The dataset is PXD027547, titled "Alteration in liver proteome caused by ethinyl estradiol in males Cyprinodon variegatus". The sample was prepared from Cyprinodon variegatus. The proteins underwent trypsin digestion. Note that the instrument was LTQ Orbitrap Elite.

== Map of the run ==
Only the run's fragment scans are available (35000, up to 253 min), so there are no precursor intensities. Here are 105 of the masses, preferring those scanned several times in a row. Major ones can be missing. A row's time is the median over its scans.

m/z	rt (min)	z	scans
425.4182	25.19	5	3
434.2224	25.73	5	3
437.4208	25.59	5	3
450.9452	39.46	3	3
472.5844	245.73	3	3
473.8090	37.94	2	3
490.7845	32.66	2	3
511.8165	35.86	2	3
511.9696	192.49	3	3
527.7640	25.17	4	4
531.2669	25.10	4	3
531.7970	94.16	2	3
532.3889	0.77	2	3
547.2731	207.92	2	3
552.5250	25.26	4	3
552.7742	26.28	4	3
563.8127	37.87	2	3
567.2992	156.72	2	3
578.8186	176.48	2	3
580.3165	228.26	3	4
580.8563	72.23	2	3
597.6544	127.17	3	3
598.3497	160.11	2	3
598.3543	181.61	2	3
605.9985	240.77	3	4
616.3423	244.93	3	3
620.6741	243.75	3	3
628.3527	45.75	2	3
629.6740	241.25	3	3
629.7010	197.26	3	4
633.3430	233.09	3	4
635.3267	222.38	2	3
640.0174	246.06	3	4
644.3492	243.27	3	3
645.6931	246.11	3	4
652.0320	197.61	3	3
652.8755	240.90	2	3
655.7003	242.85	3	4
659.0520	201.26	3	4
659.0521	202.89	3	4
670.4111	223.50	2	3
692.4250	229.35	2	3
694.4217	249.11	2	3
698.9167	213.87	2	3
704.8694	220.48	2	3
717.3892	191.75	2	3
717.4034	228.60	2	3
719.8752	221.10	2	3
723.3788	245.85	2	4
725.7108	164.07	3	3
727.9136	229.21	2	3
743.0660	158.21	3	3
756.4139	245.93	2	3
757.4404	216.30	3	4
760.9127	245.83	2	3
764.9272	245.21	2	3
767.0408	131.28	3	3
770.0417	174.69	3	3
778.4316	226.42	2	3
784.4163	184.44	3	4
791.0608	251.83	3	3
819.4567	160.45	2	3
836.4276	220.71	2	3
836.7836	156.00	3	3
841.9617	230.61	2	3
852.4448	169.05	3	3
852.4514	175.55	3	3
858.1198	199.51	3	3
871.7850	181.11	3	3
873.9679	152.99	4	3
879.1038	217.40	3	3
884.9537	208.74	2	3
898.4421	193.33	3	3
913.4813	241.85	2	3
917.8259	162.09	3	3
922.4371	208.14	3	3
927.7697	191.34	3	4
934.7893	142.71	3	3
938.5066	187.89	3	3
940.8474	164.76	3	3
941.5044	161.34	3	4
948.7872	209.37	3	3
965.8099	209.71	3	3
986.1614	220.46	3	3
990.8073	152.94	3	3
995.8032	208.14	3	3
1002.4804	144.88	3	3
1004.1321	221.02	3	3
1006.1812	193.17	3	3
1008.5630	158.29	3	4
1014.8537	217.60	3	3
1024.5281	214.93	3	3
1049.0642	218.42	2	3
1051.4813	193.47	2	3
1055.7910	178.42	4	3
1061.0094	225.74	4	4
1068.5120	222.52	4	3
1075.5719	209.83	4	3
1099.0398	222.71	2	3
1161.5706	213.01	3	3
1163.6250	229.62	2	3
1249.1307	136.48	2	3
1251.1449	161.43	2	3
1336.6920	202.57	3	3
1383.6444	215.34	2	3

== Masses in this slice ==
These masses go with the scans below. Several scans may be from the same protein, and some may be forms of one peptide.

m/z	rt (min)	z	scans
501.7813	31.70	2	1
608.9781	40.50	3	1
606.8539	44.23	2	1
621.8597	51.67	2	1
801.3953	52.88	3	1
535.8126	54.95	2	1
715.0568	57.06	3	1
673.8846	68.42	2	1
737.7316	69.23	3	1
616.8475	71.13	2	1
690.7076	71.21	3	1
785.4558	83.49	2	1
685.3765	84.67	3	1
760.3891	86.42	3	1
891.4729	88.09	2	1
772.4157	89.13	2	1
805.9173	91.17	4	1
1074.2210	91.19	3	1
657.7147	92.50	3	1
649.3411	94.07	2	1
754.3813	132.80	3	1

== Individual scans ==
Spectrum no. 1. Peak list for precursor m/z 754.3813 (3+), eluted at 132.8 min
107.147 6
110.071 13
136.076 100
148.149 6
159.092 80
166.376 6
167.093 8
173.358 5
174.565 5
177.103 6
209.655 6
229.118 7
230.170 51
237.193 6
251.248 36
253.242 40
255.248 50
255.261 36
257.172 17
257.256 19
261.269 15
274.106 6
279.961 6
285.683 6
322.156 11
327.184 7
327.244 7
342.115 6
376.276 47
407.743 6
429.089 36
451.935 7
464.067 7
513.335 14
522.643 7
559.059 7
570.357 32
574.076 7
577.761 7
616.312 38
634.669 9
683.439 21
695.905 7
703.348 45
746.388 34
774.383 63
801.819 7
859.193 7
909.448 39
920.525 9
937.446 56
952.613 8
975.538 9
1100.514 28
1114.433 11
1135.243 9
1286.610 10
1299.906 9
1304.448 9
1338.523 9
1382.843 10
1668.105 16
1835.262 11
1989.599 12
Match: (tmt)-VGDDSAYYWYELGHK(tmt), 99%
Interpreted peaks: 110.071 imm(H); 136.076 imm(Y); 159.092 imm(W); 230.170 tag ion; 257.172 y2++; 274.106 internal DSA; 285.683 y3++; 376.276 y1; 513.335 y2; 570.357 y3; 616.312 b4; 683.439 y4; 703.348 b5; 746.388 a6; 774.383 b6; 909.448 a7; 937.446 b7; 975.538 y6; 1100.514 b8; 1286.610 b9

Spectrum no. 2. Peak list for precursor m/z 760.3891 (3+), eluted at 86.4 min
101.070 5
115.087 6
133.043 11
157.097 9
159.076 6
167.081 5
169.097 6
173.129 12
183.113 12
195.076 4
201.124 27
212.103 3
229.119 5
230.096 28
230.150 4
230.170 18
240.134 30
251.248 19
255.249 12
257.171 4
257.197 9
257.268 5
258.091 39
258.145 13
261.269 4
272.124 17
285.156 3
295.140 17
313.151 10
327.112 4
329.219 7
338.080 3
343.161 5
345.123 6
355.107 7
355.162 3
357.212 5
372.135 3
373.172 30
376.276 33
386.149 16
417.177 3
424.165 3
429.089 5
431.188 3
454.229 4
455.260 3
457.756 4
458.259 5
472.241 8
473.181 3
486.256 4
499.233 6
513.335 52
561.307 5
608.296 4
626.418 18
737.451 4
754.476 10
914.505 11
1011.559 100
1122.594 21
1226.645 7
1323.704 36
Match: VTGVDINPC(cam)PSQPC(cam)QLHK(tmt), 99%
Interpreted peaks: 101.070 imm(Q); 133.043 imm(C(cam)); 157.097 internal GV; 159.076 internal TG; 173.129 a2; 183.113 b2-H2O; 201.124 b2; 212.103 internal NP; 229.119 internal DI; 230.096 internal PC(cam)-CO; 230.150 a3; 230.170 tag ion; 240.134 b3-H2O; 257.171 y2++; 258.091 internal PC(cam); 258.145 b3; 272.124 internal GVD; 295.140 internal PSQ-H2O; 313.151 internal PSQ; 327.112 internal C(cam)PS-H2O; 329.219 a4; 343.161 internal DIN; 345.123 internal C(cam)PS; 357.212 b4; 372.135 internal NPC(cam); 373.172 internal TGVD; 376.276 y1; 386.149 internal QPC(cam); 454.229 b5-H2O; 457.756 y5++; 472.241 b5; 473.181 internal C(cam)PSQ; 499.233 internal PC(cam)QL; 513.335 y2; 626.418 y3; 737.451 y4-NH3; 754.476 y4; 914.505 y5; 1011.559 y6; 1122.594 y7-NH3; 1226.645 y8; 1323.704 y9

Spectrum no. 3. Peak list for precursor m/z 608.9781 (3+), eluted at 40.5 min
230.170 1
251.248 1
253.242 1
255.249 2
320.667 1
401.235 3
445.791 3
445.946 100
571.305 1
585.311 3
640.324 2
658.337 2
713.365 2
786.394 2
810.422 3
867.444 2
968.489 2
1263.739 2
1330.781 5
Match: (tmt)-GNP(ox)GSAGATGPQGQAGPR, 75%
Interpreted peaks: 230.170 tag ion; 401.235 b2; 571.305 b4; 585.311 y6; 640.324 b5-H2O; 658.337 b5; 713.365 y7; 786.394 b7; 810.422 y8; 867.444 y9; 968.489 y10

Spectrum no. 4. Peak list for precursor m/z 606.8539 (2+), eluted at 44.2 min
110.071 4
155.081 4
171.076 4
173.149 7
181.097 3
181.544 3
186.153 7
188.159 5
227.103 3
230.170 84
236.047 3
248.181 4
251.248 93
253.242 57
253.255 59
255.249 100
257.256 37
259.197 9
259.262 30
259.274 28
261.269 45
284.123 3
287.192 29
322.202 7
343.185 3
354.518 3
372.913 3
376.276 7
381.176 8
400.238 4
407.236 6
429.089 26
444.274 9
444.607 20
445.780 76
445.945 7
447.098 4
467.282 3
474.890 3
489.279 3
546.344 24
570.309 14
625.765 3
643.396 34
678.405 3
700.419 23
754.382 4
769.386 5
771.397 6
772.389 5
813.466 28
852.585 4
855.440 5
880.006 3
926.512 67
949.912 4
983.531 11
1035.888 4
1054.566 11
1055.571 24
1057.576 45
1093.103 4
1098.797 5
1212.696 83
Match: (tmt)-GP(ox)P(ox)GPP(ox)GK(tmt), 75%
Interpreted peaks: 230.170 tag ion; 259.197 a1; 284.123 internal P(ox)P(ox)G; 287.192 b1; 322.202 y4++; 376.276 y1; 381.176 internal P(ox)P(ox)GP; 400.238 b2; 407.236 y6++; 546.344 y3; 570.309 b4; 643.396 y4; 700.419 y5; 813.466 y6; 926.512 y7; 1212.696 parent

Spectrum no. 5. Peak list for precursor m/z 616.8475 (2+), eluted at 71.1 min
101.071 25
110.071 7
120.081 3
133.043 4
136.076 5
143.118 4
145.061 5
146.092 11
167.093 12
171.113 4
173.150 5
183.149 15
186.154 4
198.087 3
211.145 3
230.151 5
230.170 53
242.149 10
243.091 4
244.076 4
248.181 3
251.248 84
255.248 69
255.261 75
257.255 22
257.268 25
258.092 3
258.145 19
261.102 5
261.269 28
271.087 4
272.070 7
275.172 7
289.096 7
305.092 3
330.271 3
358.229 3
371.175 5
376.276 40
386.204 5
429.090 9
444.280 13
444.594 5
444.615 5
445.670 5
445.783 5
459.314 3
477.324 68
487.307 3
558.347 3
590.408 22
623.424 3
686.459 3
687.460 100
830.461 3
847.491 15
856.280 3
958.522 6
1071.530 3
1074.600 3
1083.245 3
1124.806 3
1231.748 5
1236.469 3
Match: SGIQC(cam)PITK(tmt), 99%
Interpreted peaks: 101.071 imm(Q); 133.043 imm(C(cam)); 145.061 b2; 230.151 a3; 230.170 tag ion; 258.145 b3; 371.175 internal C(cam)PI; 376.276 y1; 386.204 b4; 459.314 y2-H2O; 477.324 y2; 590.408 y3; 687.460 y4; 830.461 y5-NH3; 847.491 y5; 958.522 y6-NH3

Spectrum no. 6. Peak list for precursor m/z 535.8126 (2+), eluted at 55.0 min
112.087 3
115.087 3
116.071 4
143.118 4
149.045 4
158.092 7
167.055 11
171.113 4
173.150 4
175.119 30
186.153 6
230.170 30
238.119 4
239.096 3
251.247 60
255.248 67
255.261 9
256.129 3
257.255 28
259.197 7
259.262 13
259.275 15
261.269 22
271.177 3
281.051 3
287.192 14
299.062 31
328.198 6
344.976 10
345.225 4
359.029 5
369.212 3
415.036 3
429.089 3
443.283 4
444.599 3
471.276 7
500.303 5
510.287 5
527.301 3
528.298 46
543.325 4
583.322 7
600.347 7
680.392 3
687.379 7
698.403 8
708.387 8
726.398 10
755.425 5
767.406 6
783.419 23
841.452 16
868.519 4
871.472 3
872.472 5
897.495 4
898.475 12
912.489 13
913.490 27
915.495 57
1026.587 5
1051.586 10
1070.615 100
Match: (tmt)-GPSGPTGLR, 99%
Interpreted peaks: 112.087 imm(R-NH3); 158.092 y1-NH3; 175.119 y1; 230.170 tag ion; 238.119 internal GPT-H2O; 256.129 internal GPT; 259.197 a1; 271.177 y2-NH3; 287.192 b1; 328.198 y3-NH3; 345.225 y3; 369.212 internal PTGL; 443.283 a3; 471.276 b3; 500.303 a4; 510.287 b4-H2O; 527.301 parent-NH3++; 528.298 b4; 543.325 y5; 583.322 y6-NH3; 600.347 y6; 687.379 y7; 698.403 a6; 708.387 b6-H2O; 726.398 b6; 755.425 a7; 767.406 y8-NH3; 783.419 b7; 1070.615 parent

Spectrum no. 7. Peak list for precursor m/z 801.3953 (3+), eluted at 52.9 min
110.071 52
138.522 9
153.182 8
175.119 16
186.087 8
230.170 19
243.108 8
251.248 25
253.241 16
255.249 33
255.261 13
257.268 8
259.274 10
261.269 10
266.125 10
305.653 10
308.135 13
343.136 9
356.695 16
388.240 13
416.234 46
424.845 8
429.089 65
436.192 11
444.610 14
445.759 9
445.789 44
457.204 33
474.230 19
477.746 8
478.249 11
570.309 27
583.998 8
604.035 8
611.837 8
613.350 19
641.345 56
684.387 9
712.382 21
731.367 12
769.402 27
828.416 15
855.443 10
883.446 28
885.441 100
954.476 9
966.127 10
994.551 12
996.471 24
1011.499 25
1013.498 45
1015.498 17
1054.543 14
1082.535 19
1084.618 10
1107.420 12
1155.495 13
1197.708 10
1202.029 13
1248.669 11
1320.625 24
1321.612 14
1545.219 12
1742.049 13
Match: (tmt)-GEPGAAGNAGAP(ox)GHQGPSGLP(ox)GER, 75%
Interpreted peaks: 110.071 imm(H); 175.119 y1; 186.087 internal NA; 230.170 tag ion; 243.108 internal AGN; 266.125 internal HQ; 308.135 internal P(ox)GH; 388.240 a2; 416.234 b2; 436.192 internal P(ox)GHQ; 457.204 y4-NH3; 474.230 y4; 570.309 b4; 613.350 a5; 641.345 b5; 684.387 a6; 712.382 b6; 731.367 y7; 769.402 b7; 828.416 y8; 883.446 b8; 885.441 y9; 954.476 b9; 996.471 y10-NH3; 1011.499 b10; 1013.498 y10; 1054.543 a11; 1082.535 b11; 1320.625 y13

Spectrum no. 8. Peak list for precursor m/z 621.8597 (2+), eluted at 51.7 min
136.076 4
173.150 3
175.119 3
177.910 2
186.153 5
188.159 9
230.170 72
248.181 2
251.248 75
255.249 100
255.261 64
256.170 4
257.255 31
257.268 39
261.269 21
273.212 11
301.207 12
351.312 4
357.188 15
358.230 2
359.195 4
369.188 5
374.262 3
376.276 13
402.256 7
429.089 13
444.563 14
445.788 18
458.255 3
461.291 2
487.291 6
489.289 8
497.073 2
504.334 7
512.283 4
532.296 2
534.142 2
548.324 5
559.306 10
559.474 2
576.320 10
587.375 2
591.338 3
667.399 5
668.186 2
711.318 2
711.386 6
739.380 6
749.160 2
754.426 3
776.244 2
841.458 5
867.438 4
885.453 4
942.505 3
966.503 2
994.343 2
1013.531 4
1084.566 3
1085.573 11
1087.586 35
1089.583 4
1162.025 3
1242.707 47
Match: (tmt)-ATSSYQK(tmt), 90%
Interpreted peaks: 136.076 imm(Y); 230.170 tag ion; 273.212 a1; 301.207 b1; 374.262 a2; 376.276 y1; 402.256 b2; 461.291 a3; 489.289 b3; 504.334 y2; 548.324 a4; 576.320 b4; 667.399 y3; 711.386 a5; 739.380 b5; 754.426 y4; 841.458 y5; 867.438 b6; 942.505 y6; 1242.707 parent

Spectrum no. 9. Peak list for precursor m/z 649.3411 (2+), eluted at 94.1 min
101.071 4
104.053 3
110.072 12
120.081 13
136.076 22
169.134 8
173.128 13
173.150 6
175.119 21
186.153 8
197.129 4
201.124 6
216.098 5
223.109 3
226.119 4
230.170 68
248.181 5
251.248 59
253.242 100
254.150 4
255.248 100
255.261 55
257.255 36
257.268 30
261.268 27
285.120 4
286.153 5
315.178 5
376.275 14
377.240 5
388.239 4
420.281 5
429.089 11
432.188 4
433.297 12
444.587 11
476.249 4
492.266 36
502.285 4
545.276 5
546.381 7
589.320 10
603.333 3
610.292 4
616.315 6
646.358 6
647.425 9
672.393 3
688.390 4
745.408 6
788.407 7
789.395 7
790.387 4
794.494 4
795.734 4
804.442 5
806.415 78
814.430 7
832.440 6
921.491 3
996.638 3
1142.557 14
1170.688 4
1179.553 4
Match: (tmt)-FDPVGSYQR, 99%
Interpreted peaks: 101.071 imm(Q); 120.081 imm(F); 136.076 imm(Y); 175.119 y1; 230.170 tag ion; 254.150 internal PVG; 286.153 y2-NH3; 377.240 b1; 492.266 b2; 589.320 b3; 610.292 y5; 688.390 b4; 745.408 b5; 788.407 y7-H2O; 789.395 y7-NH3; 804.442 a6; 806.415 y7; 814.430 b6-H2O; 832.440 b6

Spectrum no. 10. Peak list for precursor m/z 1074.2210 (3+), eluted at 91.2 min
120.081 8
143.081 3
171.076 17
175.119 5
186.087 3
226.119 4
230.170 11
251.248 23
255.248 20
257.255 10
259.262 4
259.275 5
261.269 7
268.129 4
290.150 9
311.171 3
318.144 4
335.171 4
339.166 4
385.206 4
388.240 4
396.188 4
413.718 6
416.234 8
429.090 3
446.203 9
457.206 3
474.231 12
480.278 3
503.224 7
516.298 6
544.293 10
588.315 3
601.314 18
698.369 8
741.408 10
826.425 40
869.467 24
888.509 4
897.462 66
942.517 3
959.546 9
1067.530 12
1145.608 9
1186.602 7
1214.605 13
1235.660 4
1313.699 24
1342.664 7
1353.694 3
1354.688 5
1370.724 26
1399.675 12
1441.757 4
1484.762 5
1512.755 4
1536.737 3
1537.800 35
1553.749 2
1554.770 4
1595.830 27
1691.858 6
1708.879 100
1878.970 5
Match: (tmt)-GEQGPAGAP(ox)GFQGLP(ox)GPAGPAGEAGK(tmt)P(ox)GER, 75%
Interpreted peaks: 120.081 imm(F); 143.081 internal P(ox)G-CO; 171.076 internal P(ox)G; 175.119 y1; 186.087 internal QG; 226.119 internal GPA; 230.170 tag ion; 268.129 internal P(ox)GP; 318.144 internal P(ox)GF; 339.166 internal P(ox)GPA; 388.240 a2; 396.188 internal P(ox)GPAG; 416.234 b2; 446.203 internal P(ox)GFQ; 457.206 y4-NH3; 474.231 y4; 480.278 y7++; 503.224 internal P(ox)GFQG; 516.298 a3; 544.293 b3; 601.314 b4; 698.369 b5; 826.425 b7; 869.467 a8; 888.509 y6; 897.462 b8; 942.517 y7-NH3; 959.546 y7; 1067.530 b10; 1145.608 y9; 1186.602 a11; 1214.605 b11; 1313.699 y11; 1342.664 b12; 1353.694 y12-NH3; 1354.688 y12-NH3 isotope; 1370.724 y12; 1399.675 b13; 1441.757 y13; 1484.762 a14; 1512.755 b14; 1595.830 y15; 1691.858 y16-NH3; 1708.879 y16; 1878.970 y18

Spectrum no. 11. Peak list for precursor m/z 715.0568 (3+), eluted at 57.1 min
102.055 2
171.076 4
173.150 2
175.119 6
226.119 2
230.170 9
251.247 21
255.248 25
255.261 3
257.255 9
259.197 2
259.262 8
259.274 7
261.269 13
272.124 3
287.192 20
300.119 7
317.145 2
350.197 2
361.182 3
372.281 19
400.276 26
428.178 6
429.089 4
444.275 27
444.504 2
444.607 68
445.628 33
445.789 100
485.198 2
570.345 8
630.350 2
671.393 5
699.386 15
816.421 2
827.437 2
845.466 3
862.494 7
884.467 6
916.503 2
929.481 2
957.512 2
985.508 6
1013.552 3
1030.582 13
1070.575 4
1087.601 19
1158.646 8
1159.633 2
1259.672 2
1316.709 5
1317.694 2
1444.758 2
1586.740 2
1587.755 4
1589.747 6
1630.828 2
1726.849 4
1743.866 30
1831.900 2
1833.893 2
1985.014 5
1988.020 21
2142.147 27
Match: (tmt)-GIP(ox)GEQGTAGP(ox)AGAK(tmt)GER, 75%
Interpreted peaks: 102.055 imm(E); 175.119 y1; 230.170 tag ion; 259.197 a1; 287.192 b1; 300.119 internal P(ox)GE; 361.182 y3; 372.281 a2; 400.276 b2; 428.178 internal P(ox)GEQ; 485.198 internal P(ox)GEQG; 570.345 b4; 630.350 y11++; 671.393 a5; 699.386 b5; 827.437 b6; 884.467 b7; 957.512 a8; 985.508 b8; 1013.552 y8-NH3; 1030.582 y8; 1070.575 y9-NH3; 1087.601 y9; 1158.646 y10; 1259.672 y11; 1316.709 y12; 1444.758 y13; 1630.828 y15; 1726.849 y16-NH3; 1743.866 y16

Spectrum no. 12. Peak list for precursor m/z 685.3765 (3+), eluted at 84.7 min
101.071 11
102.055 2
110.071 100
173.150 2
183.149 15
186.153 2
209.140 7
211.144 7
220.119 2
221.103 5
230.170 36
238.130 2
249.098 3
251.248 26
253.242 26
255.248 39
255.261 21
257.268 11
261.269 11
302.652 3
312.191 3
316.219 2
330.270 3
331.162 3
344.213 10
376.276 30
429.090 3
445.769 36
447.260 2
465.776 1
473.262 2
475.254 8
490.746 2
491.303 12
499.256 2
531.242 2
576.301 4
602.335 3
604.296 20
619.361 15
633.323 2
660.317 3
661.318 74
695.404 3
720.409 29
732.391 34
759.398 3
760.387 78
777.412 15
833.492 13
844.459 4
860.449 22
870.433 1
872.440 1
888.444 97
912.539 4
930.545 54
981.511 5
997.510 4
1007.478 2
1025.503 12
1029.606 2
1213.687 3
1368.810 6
Match: (tmt)-NMEGVQHVPLTQDK(tmt), 99%
Interpreted peaks: 101.071 imm(Q); 102.055 imm(E); 110.071 imm(H); 183.149 internal PL-CO; 211.144 internal PL; 230.170 tag ion; 312.191 internal PLT; 316.219 a1; 344.213 b1; 376.276 y1; 447.260 a2; 465.776 y6++; 475.254 b2; 491.303 y2; 576.301 a3; 602.335 y3-NH3; 604.296 b3; 619.361 y3; 633.323 a4; 661.318 b4; 720.409 y4; 732.391 a5; 760.387 b5; 833.492 y5; 860.449 a6; 870.433 b6-H2O; 888.444 b6; 912.539 y6-H2O; 930.545 y6; 997.510 a7; 1025.503 b7; 1029.606 y7

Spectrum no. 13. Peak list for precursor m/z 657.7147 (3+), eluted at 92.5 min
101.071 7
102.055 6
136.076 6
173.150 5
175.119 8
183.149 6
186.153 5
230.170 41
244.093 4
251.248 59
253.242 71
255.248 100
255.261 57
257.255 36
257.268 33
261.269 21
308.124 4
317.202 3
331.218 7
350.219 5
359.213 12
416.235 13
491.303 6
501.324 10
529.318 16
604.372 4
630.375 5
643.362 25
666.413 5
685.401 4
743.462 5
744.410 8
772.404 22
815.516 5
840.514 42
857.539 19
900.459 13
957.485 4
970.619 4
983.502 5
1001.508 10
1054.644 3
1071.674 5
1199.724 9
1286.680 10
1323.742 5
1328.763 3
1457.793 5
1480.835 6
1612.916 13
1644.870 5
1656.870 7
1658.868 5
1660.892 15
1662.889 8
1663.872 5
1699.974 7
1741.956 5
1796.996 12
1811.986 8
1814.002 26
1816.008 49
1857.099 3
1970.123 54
Match: (tmt)-EGINEQTIPLRK(tmt)D, 99%
Interpreted peaks: 101.071 imm(Q); 102.055 imm(E); 230.170 tag ion; 331.218 a1; 359.213 b1; 416.235 b2; 491.303 y2; 501.324 a3; 529.318 b3; 630.375 y3-NH3; 643.362 b4; 743.462 y4-NH3; 744.410 a5; 772.404 b5; 840.514 y5-NH3; 857.539 y5; 900.459 b6; 970.619 y6; 983.502 b7-H2O; 1001.508 b7; 1054.644 y7-NH3; 1071.674 y7; 1199.724 y8; 1328.763 y9; 1480.835 b11; 1612.916 y12

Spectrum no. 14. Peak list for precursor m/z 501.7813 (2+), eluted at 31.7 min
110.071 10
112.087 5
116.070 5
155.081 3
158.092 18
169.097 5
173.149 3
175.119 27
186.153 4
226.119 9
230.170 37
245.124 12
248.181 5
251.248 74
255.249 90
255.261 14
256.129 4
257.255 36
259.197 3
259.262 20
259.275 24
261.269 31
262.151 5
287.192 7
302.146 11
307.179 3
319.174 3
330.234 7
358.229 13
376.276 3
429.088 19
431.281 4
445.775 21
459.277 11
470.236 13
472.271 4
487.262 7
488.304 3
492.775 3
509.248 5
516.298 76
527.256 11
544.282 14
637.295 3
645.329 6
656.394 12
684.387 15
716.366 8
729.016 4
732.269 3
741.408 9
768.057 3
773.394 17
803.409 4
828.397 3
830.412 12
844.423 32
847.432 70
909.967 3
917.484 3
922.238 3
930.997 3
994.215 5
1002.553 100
Match: (tmt)-GATGPAGSR, 99%
Interpreted peaks: 112.087 imm(R-NH3); 158.092 y1-NH3; 175.119 y1; 226.119 internal GPA; 230.170 tag ion; 245.124 y2-NH3; 256.129 internal TGP; 259.197 a1; 262.151 y2; 287.192 b1; 302.146 y3-NH3; 319.174 y3; 330.234 a2; 358.229 b2; 431.281 a3; 459.277 b3; 470.236 y5-NH3; 487.262 y5; 488.304 a4; 492.775 parent-H2O++; 516.298 b4; 527.256 y6-NH3; 544.282 y6; 645.329 y7; 656.394 a6; 684.387 b6; 716.366 y8; 741.408 b7; 1002.553 parent

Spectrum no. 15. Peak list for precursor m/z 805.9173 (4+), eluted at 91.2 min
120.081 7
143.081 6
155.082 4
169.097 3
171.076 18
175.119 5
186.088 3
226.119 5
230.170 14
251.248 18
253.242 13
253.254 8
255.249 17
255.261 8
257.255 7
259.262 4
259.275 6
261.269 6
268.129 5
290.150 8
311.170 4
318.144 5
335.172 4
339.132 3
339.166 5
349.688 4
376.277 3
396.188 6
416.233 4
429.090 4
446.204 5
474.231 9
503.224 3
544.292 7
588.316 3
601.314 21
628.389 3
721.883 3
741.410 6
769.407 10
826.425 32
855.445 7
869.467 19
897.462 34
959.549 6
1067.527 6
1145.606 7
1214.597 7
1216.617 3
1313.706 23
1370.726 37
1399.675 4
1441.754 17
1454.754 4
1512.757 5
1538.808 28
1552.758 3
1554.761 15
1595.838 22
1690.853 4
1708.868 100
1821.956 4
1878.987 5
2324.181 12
Match: (tmt)-GEQGPAGAP(ox)GFQGLP(ox)GPAGPAGEAGK(tmt)P(ox)GER, 75%
Interpreted peaks: 120.081 imm(F); 143.081 internal P(ox)G-CO; 155.082 internal GP; 169.097 internal PA; 171.076 internal P(ox)G; 175.119 y1; 186.088 internal QG; 226.119 internal GPA; 230.170 tag ion; 268.129 internal P(ox)GP; 318.144 internal P(ox)GF; 339.166 internal P(ox)GPA; 396.188 internal P(ox)GPAG; 416.233 b2; 446.204 internal P(ox)GFQ; 474.231 y4; 503.224 internal P(ox)GFQG; 544.292 b3; 601.314 b4; 741.410 a6; 769.407 b6; 826.425 b7; 869.467 a8; 897.462 b8; 959.549 y7; 1067.527 b10; 1145.606 y9; 1214.597 b11; 1313.706 y11; 1370.726 y12; 1399.675 b13; 1441.754 y13; 1512.757 b14; 1538.808 y14; 1595.838 y15; 1690.853 y16-H2O; 1708.868 y16; 1821.956 y17; 1878.987 y18; 2324.181 y22

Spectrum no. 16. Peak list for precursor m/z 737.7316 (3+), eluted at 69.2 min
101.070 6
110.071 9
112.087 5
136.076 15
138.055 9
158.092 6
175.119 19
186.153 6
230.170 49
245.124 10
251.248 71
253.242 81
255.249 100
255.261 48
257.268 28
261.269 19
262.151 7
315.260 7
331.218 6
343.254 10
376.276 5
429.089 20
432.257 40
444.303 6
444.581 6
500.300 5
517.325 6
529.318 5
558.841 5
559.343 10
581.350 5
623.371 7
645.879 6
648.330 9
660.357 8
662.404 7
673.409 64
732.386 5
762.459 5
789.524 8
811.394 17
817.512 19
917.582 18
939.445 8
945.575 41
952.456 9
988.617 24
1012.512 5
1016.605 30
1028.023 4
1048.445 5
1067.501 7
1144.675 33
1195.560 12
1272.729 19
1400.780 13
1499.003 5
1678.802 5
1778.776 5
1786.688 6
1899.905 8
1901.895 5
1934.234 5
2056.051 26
Match: (tmt)-TK(tmt)EQAQQQYTDAVSR, 99%
Interpreted peaks: 101.070 imm(Q); 112.087 imm(R-NH3); 136.076 imm(Y); 158.092 y1-NH3; 175.119 y1; 230.170 tag ion; 245.124 y2-NH3; 262.151 y2; 331.218 b1; 432.257 y4; 500.300 b5-NH3++; 648.330 y6; 789.524 a3; 811.394 y7; 817.512 b3; 917.582 a4; 939.445 y8; 945.575 b4; 988.617 a5; 1016.605 b5; 1067.501 y9; 1144.675 b6; 1195.560 y10; 1272.729 b7; 1400.780 b8

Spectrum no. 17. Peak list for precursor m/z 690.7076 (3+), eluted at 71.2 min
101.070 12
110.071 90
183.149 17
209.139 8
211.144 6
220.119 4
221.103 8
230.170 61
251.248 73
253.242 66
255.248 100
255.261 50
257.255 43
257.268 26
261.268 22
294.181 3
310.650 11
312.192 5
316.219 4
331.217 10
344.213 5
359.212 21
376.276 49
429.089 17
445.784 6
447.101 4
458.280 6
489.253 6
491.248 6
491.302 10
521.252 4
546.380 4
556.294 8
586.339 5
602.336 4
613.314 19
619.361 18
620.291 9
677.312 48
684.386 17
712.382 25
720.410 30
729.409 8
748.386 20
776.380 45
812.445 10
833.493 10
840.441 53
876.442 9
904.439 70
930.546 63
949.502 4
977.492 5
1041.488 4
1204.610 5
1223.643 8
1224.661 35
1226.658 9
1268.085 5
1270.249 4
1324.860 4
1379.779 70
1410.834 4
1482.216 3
Against scan 12, this peptide measures about 15.99 Da heavier. Recurring here: scan 12's b1, y1, y2, y3, y4, y5 and y6. Shifted by that mass: that scan's b2 to 491.248, b3 to 620.291, b4 to 677.312, b5 to 776.380, b6 to 904.439.
Match: (tmt)-NM(ox)EGVQHVPLTQDK(tmt), 99%
Interpreted peaks: 101.070 imm(Q); 110.071 imm(H); 230.170 tag ion; 294.181 internal PLT-H2O; 312.192 internal PLT; 316.219 a1; 344.213 b1; 376.276 y1; 491.248 b2; 491.302 y2; 521.252 b7++; 556.294 b3-CH4SO; 602.336 y3-NH3; 613.314 b4-CH4SO; 619.361 y3; 620.291 b3; 677.312 b4; 712.382 b5-CH4SO; 720.410 y4; 748.386 a5; 776.380 b5; 833.493 y5; 840.441 b6-CH4SO; 876.442 a6; 904.439 b6; 930.546 y6

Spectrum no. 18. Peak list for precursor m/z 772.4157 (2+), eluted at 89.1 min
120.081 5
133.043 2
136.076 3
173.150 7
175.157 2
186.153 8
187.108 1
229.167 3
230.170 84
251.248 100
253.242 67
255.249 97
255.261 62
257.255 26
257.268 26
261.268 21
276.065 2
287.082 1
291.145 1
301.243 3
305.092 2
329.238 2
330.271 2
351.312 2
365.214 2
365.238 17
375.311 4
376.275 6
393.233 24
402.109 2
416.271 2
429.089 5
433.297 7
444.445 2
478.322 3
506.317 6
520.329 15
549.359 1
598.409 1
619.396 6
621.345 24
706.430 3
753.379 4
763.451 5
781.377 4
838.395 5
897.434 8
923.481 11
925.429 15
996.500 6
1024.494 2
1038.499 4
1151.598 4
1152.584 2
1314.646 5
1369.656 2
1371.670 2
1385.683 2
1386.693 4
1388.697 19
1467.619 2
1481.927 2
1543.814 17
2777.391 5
Match: (tmt)-YLDC(cam)GSVSGK(tmt), 99%
Interpreted peaks: 133.043 imm(C(cam)); 136.076 imm(Y); 230.170 tag ion; 287.082 internal C(cam)GS-H2O; 305.092 internal C(cam)GS; 365.238 a1; 376.275 y1; 393.233 b1; 416.271 y2-NH3; 433.297 y2; 478.322 a2; 506.317 b2; 520.329 y3; 619.396 y4; 621.345 b3; 706.430 y5; 753.379 a4; 763.451 y6; 781.377 b4; 838.395 b5; 897.434 a6; 923.481 y7; 925.429 b6; 996.500 a7; 1024.494 b7; 1038.499 y8; 1151.598 y9; 1543.814 parent

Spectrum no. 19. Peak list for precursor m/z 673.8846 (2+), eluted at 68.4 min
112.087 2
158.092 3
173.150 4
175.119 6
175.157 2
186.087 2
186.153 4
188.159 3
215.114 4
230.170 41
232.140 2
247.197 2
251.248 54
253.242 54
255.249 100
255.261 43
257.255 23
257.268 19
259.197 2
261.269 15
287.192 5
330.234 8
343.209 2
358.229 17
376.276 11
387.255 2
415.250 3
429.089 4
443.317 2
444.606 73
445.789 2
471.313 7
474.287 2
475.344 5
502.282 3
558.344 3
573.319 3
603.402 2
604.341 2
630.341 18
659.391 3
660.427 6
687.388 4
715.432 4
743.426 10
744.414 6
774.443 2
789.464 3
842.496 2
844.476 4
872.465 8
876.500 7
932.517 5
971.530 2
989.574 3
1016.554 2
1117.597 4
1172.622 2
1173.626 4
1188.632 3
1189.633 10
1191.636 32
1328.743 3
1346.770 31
Match: (tmt)-GQSAGIVSSVGR, 90%
Interpreted peaks: 112.087 imm(R-NH3); 158.092 y1-NH3; 175.119 y1; 215.114 y2-NH3; 230.170 tag ion; 232.140 y2; 259.197 a1; 287.192 b1; 387.255 a2; 415.250 b2; 474.287 a3; 502.282 b3; 573.319 b4; 604.341 y6; 630.341 b5; 715.432 a6; 743.426 b6; 774.443 y8; 842.496 b7; 932.517 y10; 1016.554 b9
Apparently also in the isolation window: (tmt)-QLSEGQVK(tmt) (2+), giving 376.276 y1; 471.313 b2; 475.344 y2; 558.344 b3; 603.402 y3; 660.427 y4; 687.388 b4; 744.414 b5; 789.464 y5; 872.465 b6; 876.500 y6; 971.530 b7

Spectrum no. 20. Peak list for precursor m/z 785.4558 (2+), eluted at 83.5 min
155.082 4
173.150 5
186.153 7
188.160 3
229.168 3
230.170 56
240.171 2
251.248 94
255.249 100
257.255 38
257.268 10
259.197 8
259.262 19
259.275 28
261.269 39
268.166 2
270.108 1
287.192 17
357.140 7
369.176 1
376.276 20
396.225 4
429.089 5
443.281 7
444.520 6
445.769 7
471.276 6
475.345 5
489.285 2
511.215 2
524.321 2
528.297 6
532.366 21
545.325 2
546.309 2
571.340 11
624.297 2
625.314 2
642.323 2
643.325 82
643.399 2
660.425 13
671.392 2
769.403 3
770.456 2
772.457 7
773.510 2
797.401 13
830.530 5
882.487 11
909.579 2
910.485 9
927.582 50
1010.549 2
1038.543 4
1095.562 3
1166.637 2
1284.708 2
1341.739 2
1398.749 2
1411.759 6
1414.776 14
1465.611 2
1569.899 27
Match: (tmt)-GPSGDPGLQGVK(tmt), 99%
Interpreted peaks: 230.170 tag ion; 259.197 a1; 268.166 internal PGL; 270.108 internal GDP; 287.192 b1; 357.140 internal PSGD; 376.276 y1; 396.225 internal PGLQ; 443.281 a3; 471.276 b3; 475.345 y2; 511.215 internal PSGDPG; 528.297 b4; 532.366 y3; 625.314 b5-H2O; 643.325 b5; 643.399 y4-NH3; 660.425 y4; 769.403 a7; 773.510 y5; 797.401 b7; 830.530 y6; 882.487 a8; 910.485 b8; 927.582 y7; 1010.549 a9; 1038.543 b9; 1095.562 b10; 1569.899 parent

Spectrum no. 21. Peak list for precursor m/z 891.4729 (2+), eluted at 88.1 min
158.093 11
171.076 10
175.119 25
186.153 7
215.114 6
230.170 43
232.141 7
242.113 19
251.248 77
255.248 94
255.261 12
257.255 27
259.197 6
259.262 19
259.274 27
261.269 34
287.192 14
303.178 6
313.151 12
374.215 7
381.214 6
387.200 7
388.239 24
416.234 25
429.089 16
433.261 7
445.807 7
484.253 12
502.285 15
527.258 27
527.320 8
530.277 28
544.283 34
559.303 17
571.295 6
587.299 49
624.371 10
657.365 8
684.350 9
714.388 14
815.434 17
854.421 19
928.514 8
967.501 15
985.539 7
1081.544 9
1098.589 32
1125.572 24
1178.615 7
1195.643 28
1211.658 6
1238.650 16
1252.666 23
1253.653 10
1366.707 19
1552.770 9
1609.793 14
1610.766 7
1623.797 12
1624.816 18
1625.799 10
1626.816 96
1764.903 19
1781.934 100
Match: (tmt)-GENGPP(ox)GLTGLP(ox)GAAGR, 75%
Interpreted peaks: 158.093 y1-NH3; 171.076 internal P(ox)G; 175.119 y1; 215.114 y2-NH3; 230.170 tag ion; 232.141 y2; 242.113 internal P(ox)GA; 259.197 a1; 287.192 b1; 303.178 y3; 313.151 internal P(ox)GAA; 374.215 y4; 381.214 internal PP(ox)GL; 388.239 a2; 416.234 b2; 502.285 a3; 527.258 y6-NH3; 530.277 b3; 544.283 y6; 559.303 a4; 587.299 b4; 657.365 y7; 684.350 b5; 714.388 y8; 815.434 y9; 854.421 b7; 928.514 y10; 967.501 b8; 985.539 y11; 1098.589 y12; 1125.572 b10; 1178.615 y13-NH3; 1195.643 y13; 1238.650 b11; 1252.666 y14; 1366.707 y15; 1781.934 parent

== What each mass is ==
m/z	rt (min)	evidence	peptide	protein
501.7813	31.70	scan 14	(tmt)-GATGPAGSR	Collagen, type I, alpha 2 (A0A3Q2FX51)
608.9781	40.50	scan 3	(tmt)-GNP(ox)GSAGATGPQGQAGPR (uncertain)	Collagen, type I, alpha 2 (A0A3Q2FX51), if the peptide is right
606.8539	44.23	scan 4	(tmt)-GP(ox)P(ox)GPP(ox)GK(tmt) (uncertain)	Collagen, type I, alpha 2 (A0A3Q2FX51), if the peptide is right
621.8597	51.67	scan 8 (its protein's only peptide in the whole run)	(tmt)-ATSSYQK(tmt)	Carboxypeptidase (A0A3Q2DLF4) (rests on one peptide)
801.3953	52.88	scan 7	(tmt)-GEPGAAGNAGAP(ox)GHQGPSGLP(ox)GER (uncertain)	Collagen, type I, alpha 2 (A0A3Q2FX51), if the peptide is right
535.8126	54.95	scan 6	(tmt)-GPSGPTGLR	Collagen, type I, alpha 2 (A0A3Q2FX51)
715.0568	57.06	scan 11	(tmt)-GIP(ox)GEQGTAGP(ox)AGAK(tmt)GER (uncertain)	Collagen, type I, alpha 2 (A0A3Q2FX51), if the peptide is right
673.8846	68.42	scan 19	(tmt)-GQSAGIVSSVGR	Inter-alpha-trypsin inhibitor heavy chain 3b, tandem duplicate 1 (A0A3Q2ECL5)
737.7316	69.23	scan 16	(tmt)-TK(tmt)EQAQQQYTDAVSR	Inter-alpha-trypsin inhibitor heavy chain 3b, tandem duplicate 1 (A0A3Q2ECL5)
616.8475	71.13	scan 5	SGIQC(cam)PITK(tmt)	NPC intracellular cholesterol transporter 2 (A0A3Q2G757)
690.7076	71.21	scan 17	(tmt)-NM(ox)EGVQHVPLTQDK(tmt)	Proteasome subunit beta (A0A3Q2CSY2)
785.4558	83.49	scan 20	(tmt)-GPSGDPGLQGVK(tmt)	Collagen, type I, alpha 2 (A0A3Q2FX51)
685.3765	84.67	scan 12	(tmt)-NMEGVQHVPLTQDK(tmt)	Proteasome subunit beta (A0A3Q2CSY2)
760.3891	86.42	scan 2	VTGVDINPC(cam)PSQPC(cam)QLHK(tmt)	NPC intracellular cholesterol transporter 2 (A0A3Q2G757)
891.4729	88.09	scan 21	(tmt)-GENGPP(ox)GLTGLP(ox)GAAGR (uncertain)	Collagen, type I, alpha 2 (A0A3Q2FX51), if the peptide is right
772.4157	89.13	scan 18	(tmt)-YLDC(cam)GSVSGK(tmt)	NPC intracellular cholesterol transporter 2 (A0A3Q2G757)
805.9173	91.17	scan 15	(tmt)-GEQGPAGAP(ox)GFQGLP(ox)GPAGPAGEAGK(tmt)P(ox)GER (uncertain)	Collagen, type I, alpha 2 (A0A3Q2FX51), if the peptide is right
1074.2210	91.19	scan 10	(tmt)-GEQGPAGAP(ox)GFQGLP(ox)GPAGPAGEAGK(tmt)P(ox)GER (uncertain)	Collagen, type I, alpha 2 (A0A3Q2FX51), if the peptide is right
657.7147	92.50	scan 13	(tmt)-EGINEQTIPLRK(tmt)D	Proteasome subunit beta (A0A3Q2CSY2)
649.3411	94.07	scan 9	(tmt)-FDPVGSYQR	Proteasome subunit beta (A0A3Q2CSY2)
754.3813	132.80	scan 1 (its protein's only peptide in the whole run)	(tmt)-VGDDSAYYWYELGHK(tmt)	Un-named hu7910 (A0A3Q2CVJ3) (rests on one peptide)

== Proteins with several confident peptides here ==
- Scans 2, 5 and 18: 3 peptides of NPC intracellular cholesterol transporter 2 (A0A3Q2G757). These scans cover residues 42-69 and 113-121 of its 167 residues.
- Scans 6, 14 and 20: 3 peptides of Collagen, type I, alpha 2 (A0A3Q2FX51). These scans cover residues 316-327, 380-388 and 467-475 of its 1318 residues. Scans 3, 4, 7, 10, 11, 15 and 21 may belong here too.
- Scans 9, 12, 13 and 17: 3 peptides of Proteasome subunit beta (A0A3Q2CSY2). These scans cover residues 148-156, 181-194 and 225-237 of its 237 residues.
- Scans 16 and 19: 2 peptides of Inter-alpha-trypsin inhibitor heavy chain 3b, tandem duplicate 1 (A0A3Q2ECL5). These scans cover residues 121-147 of its 628 residues.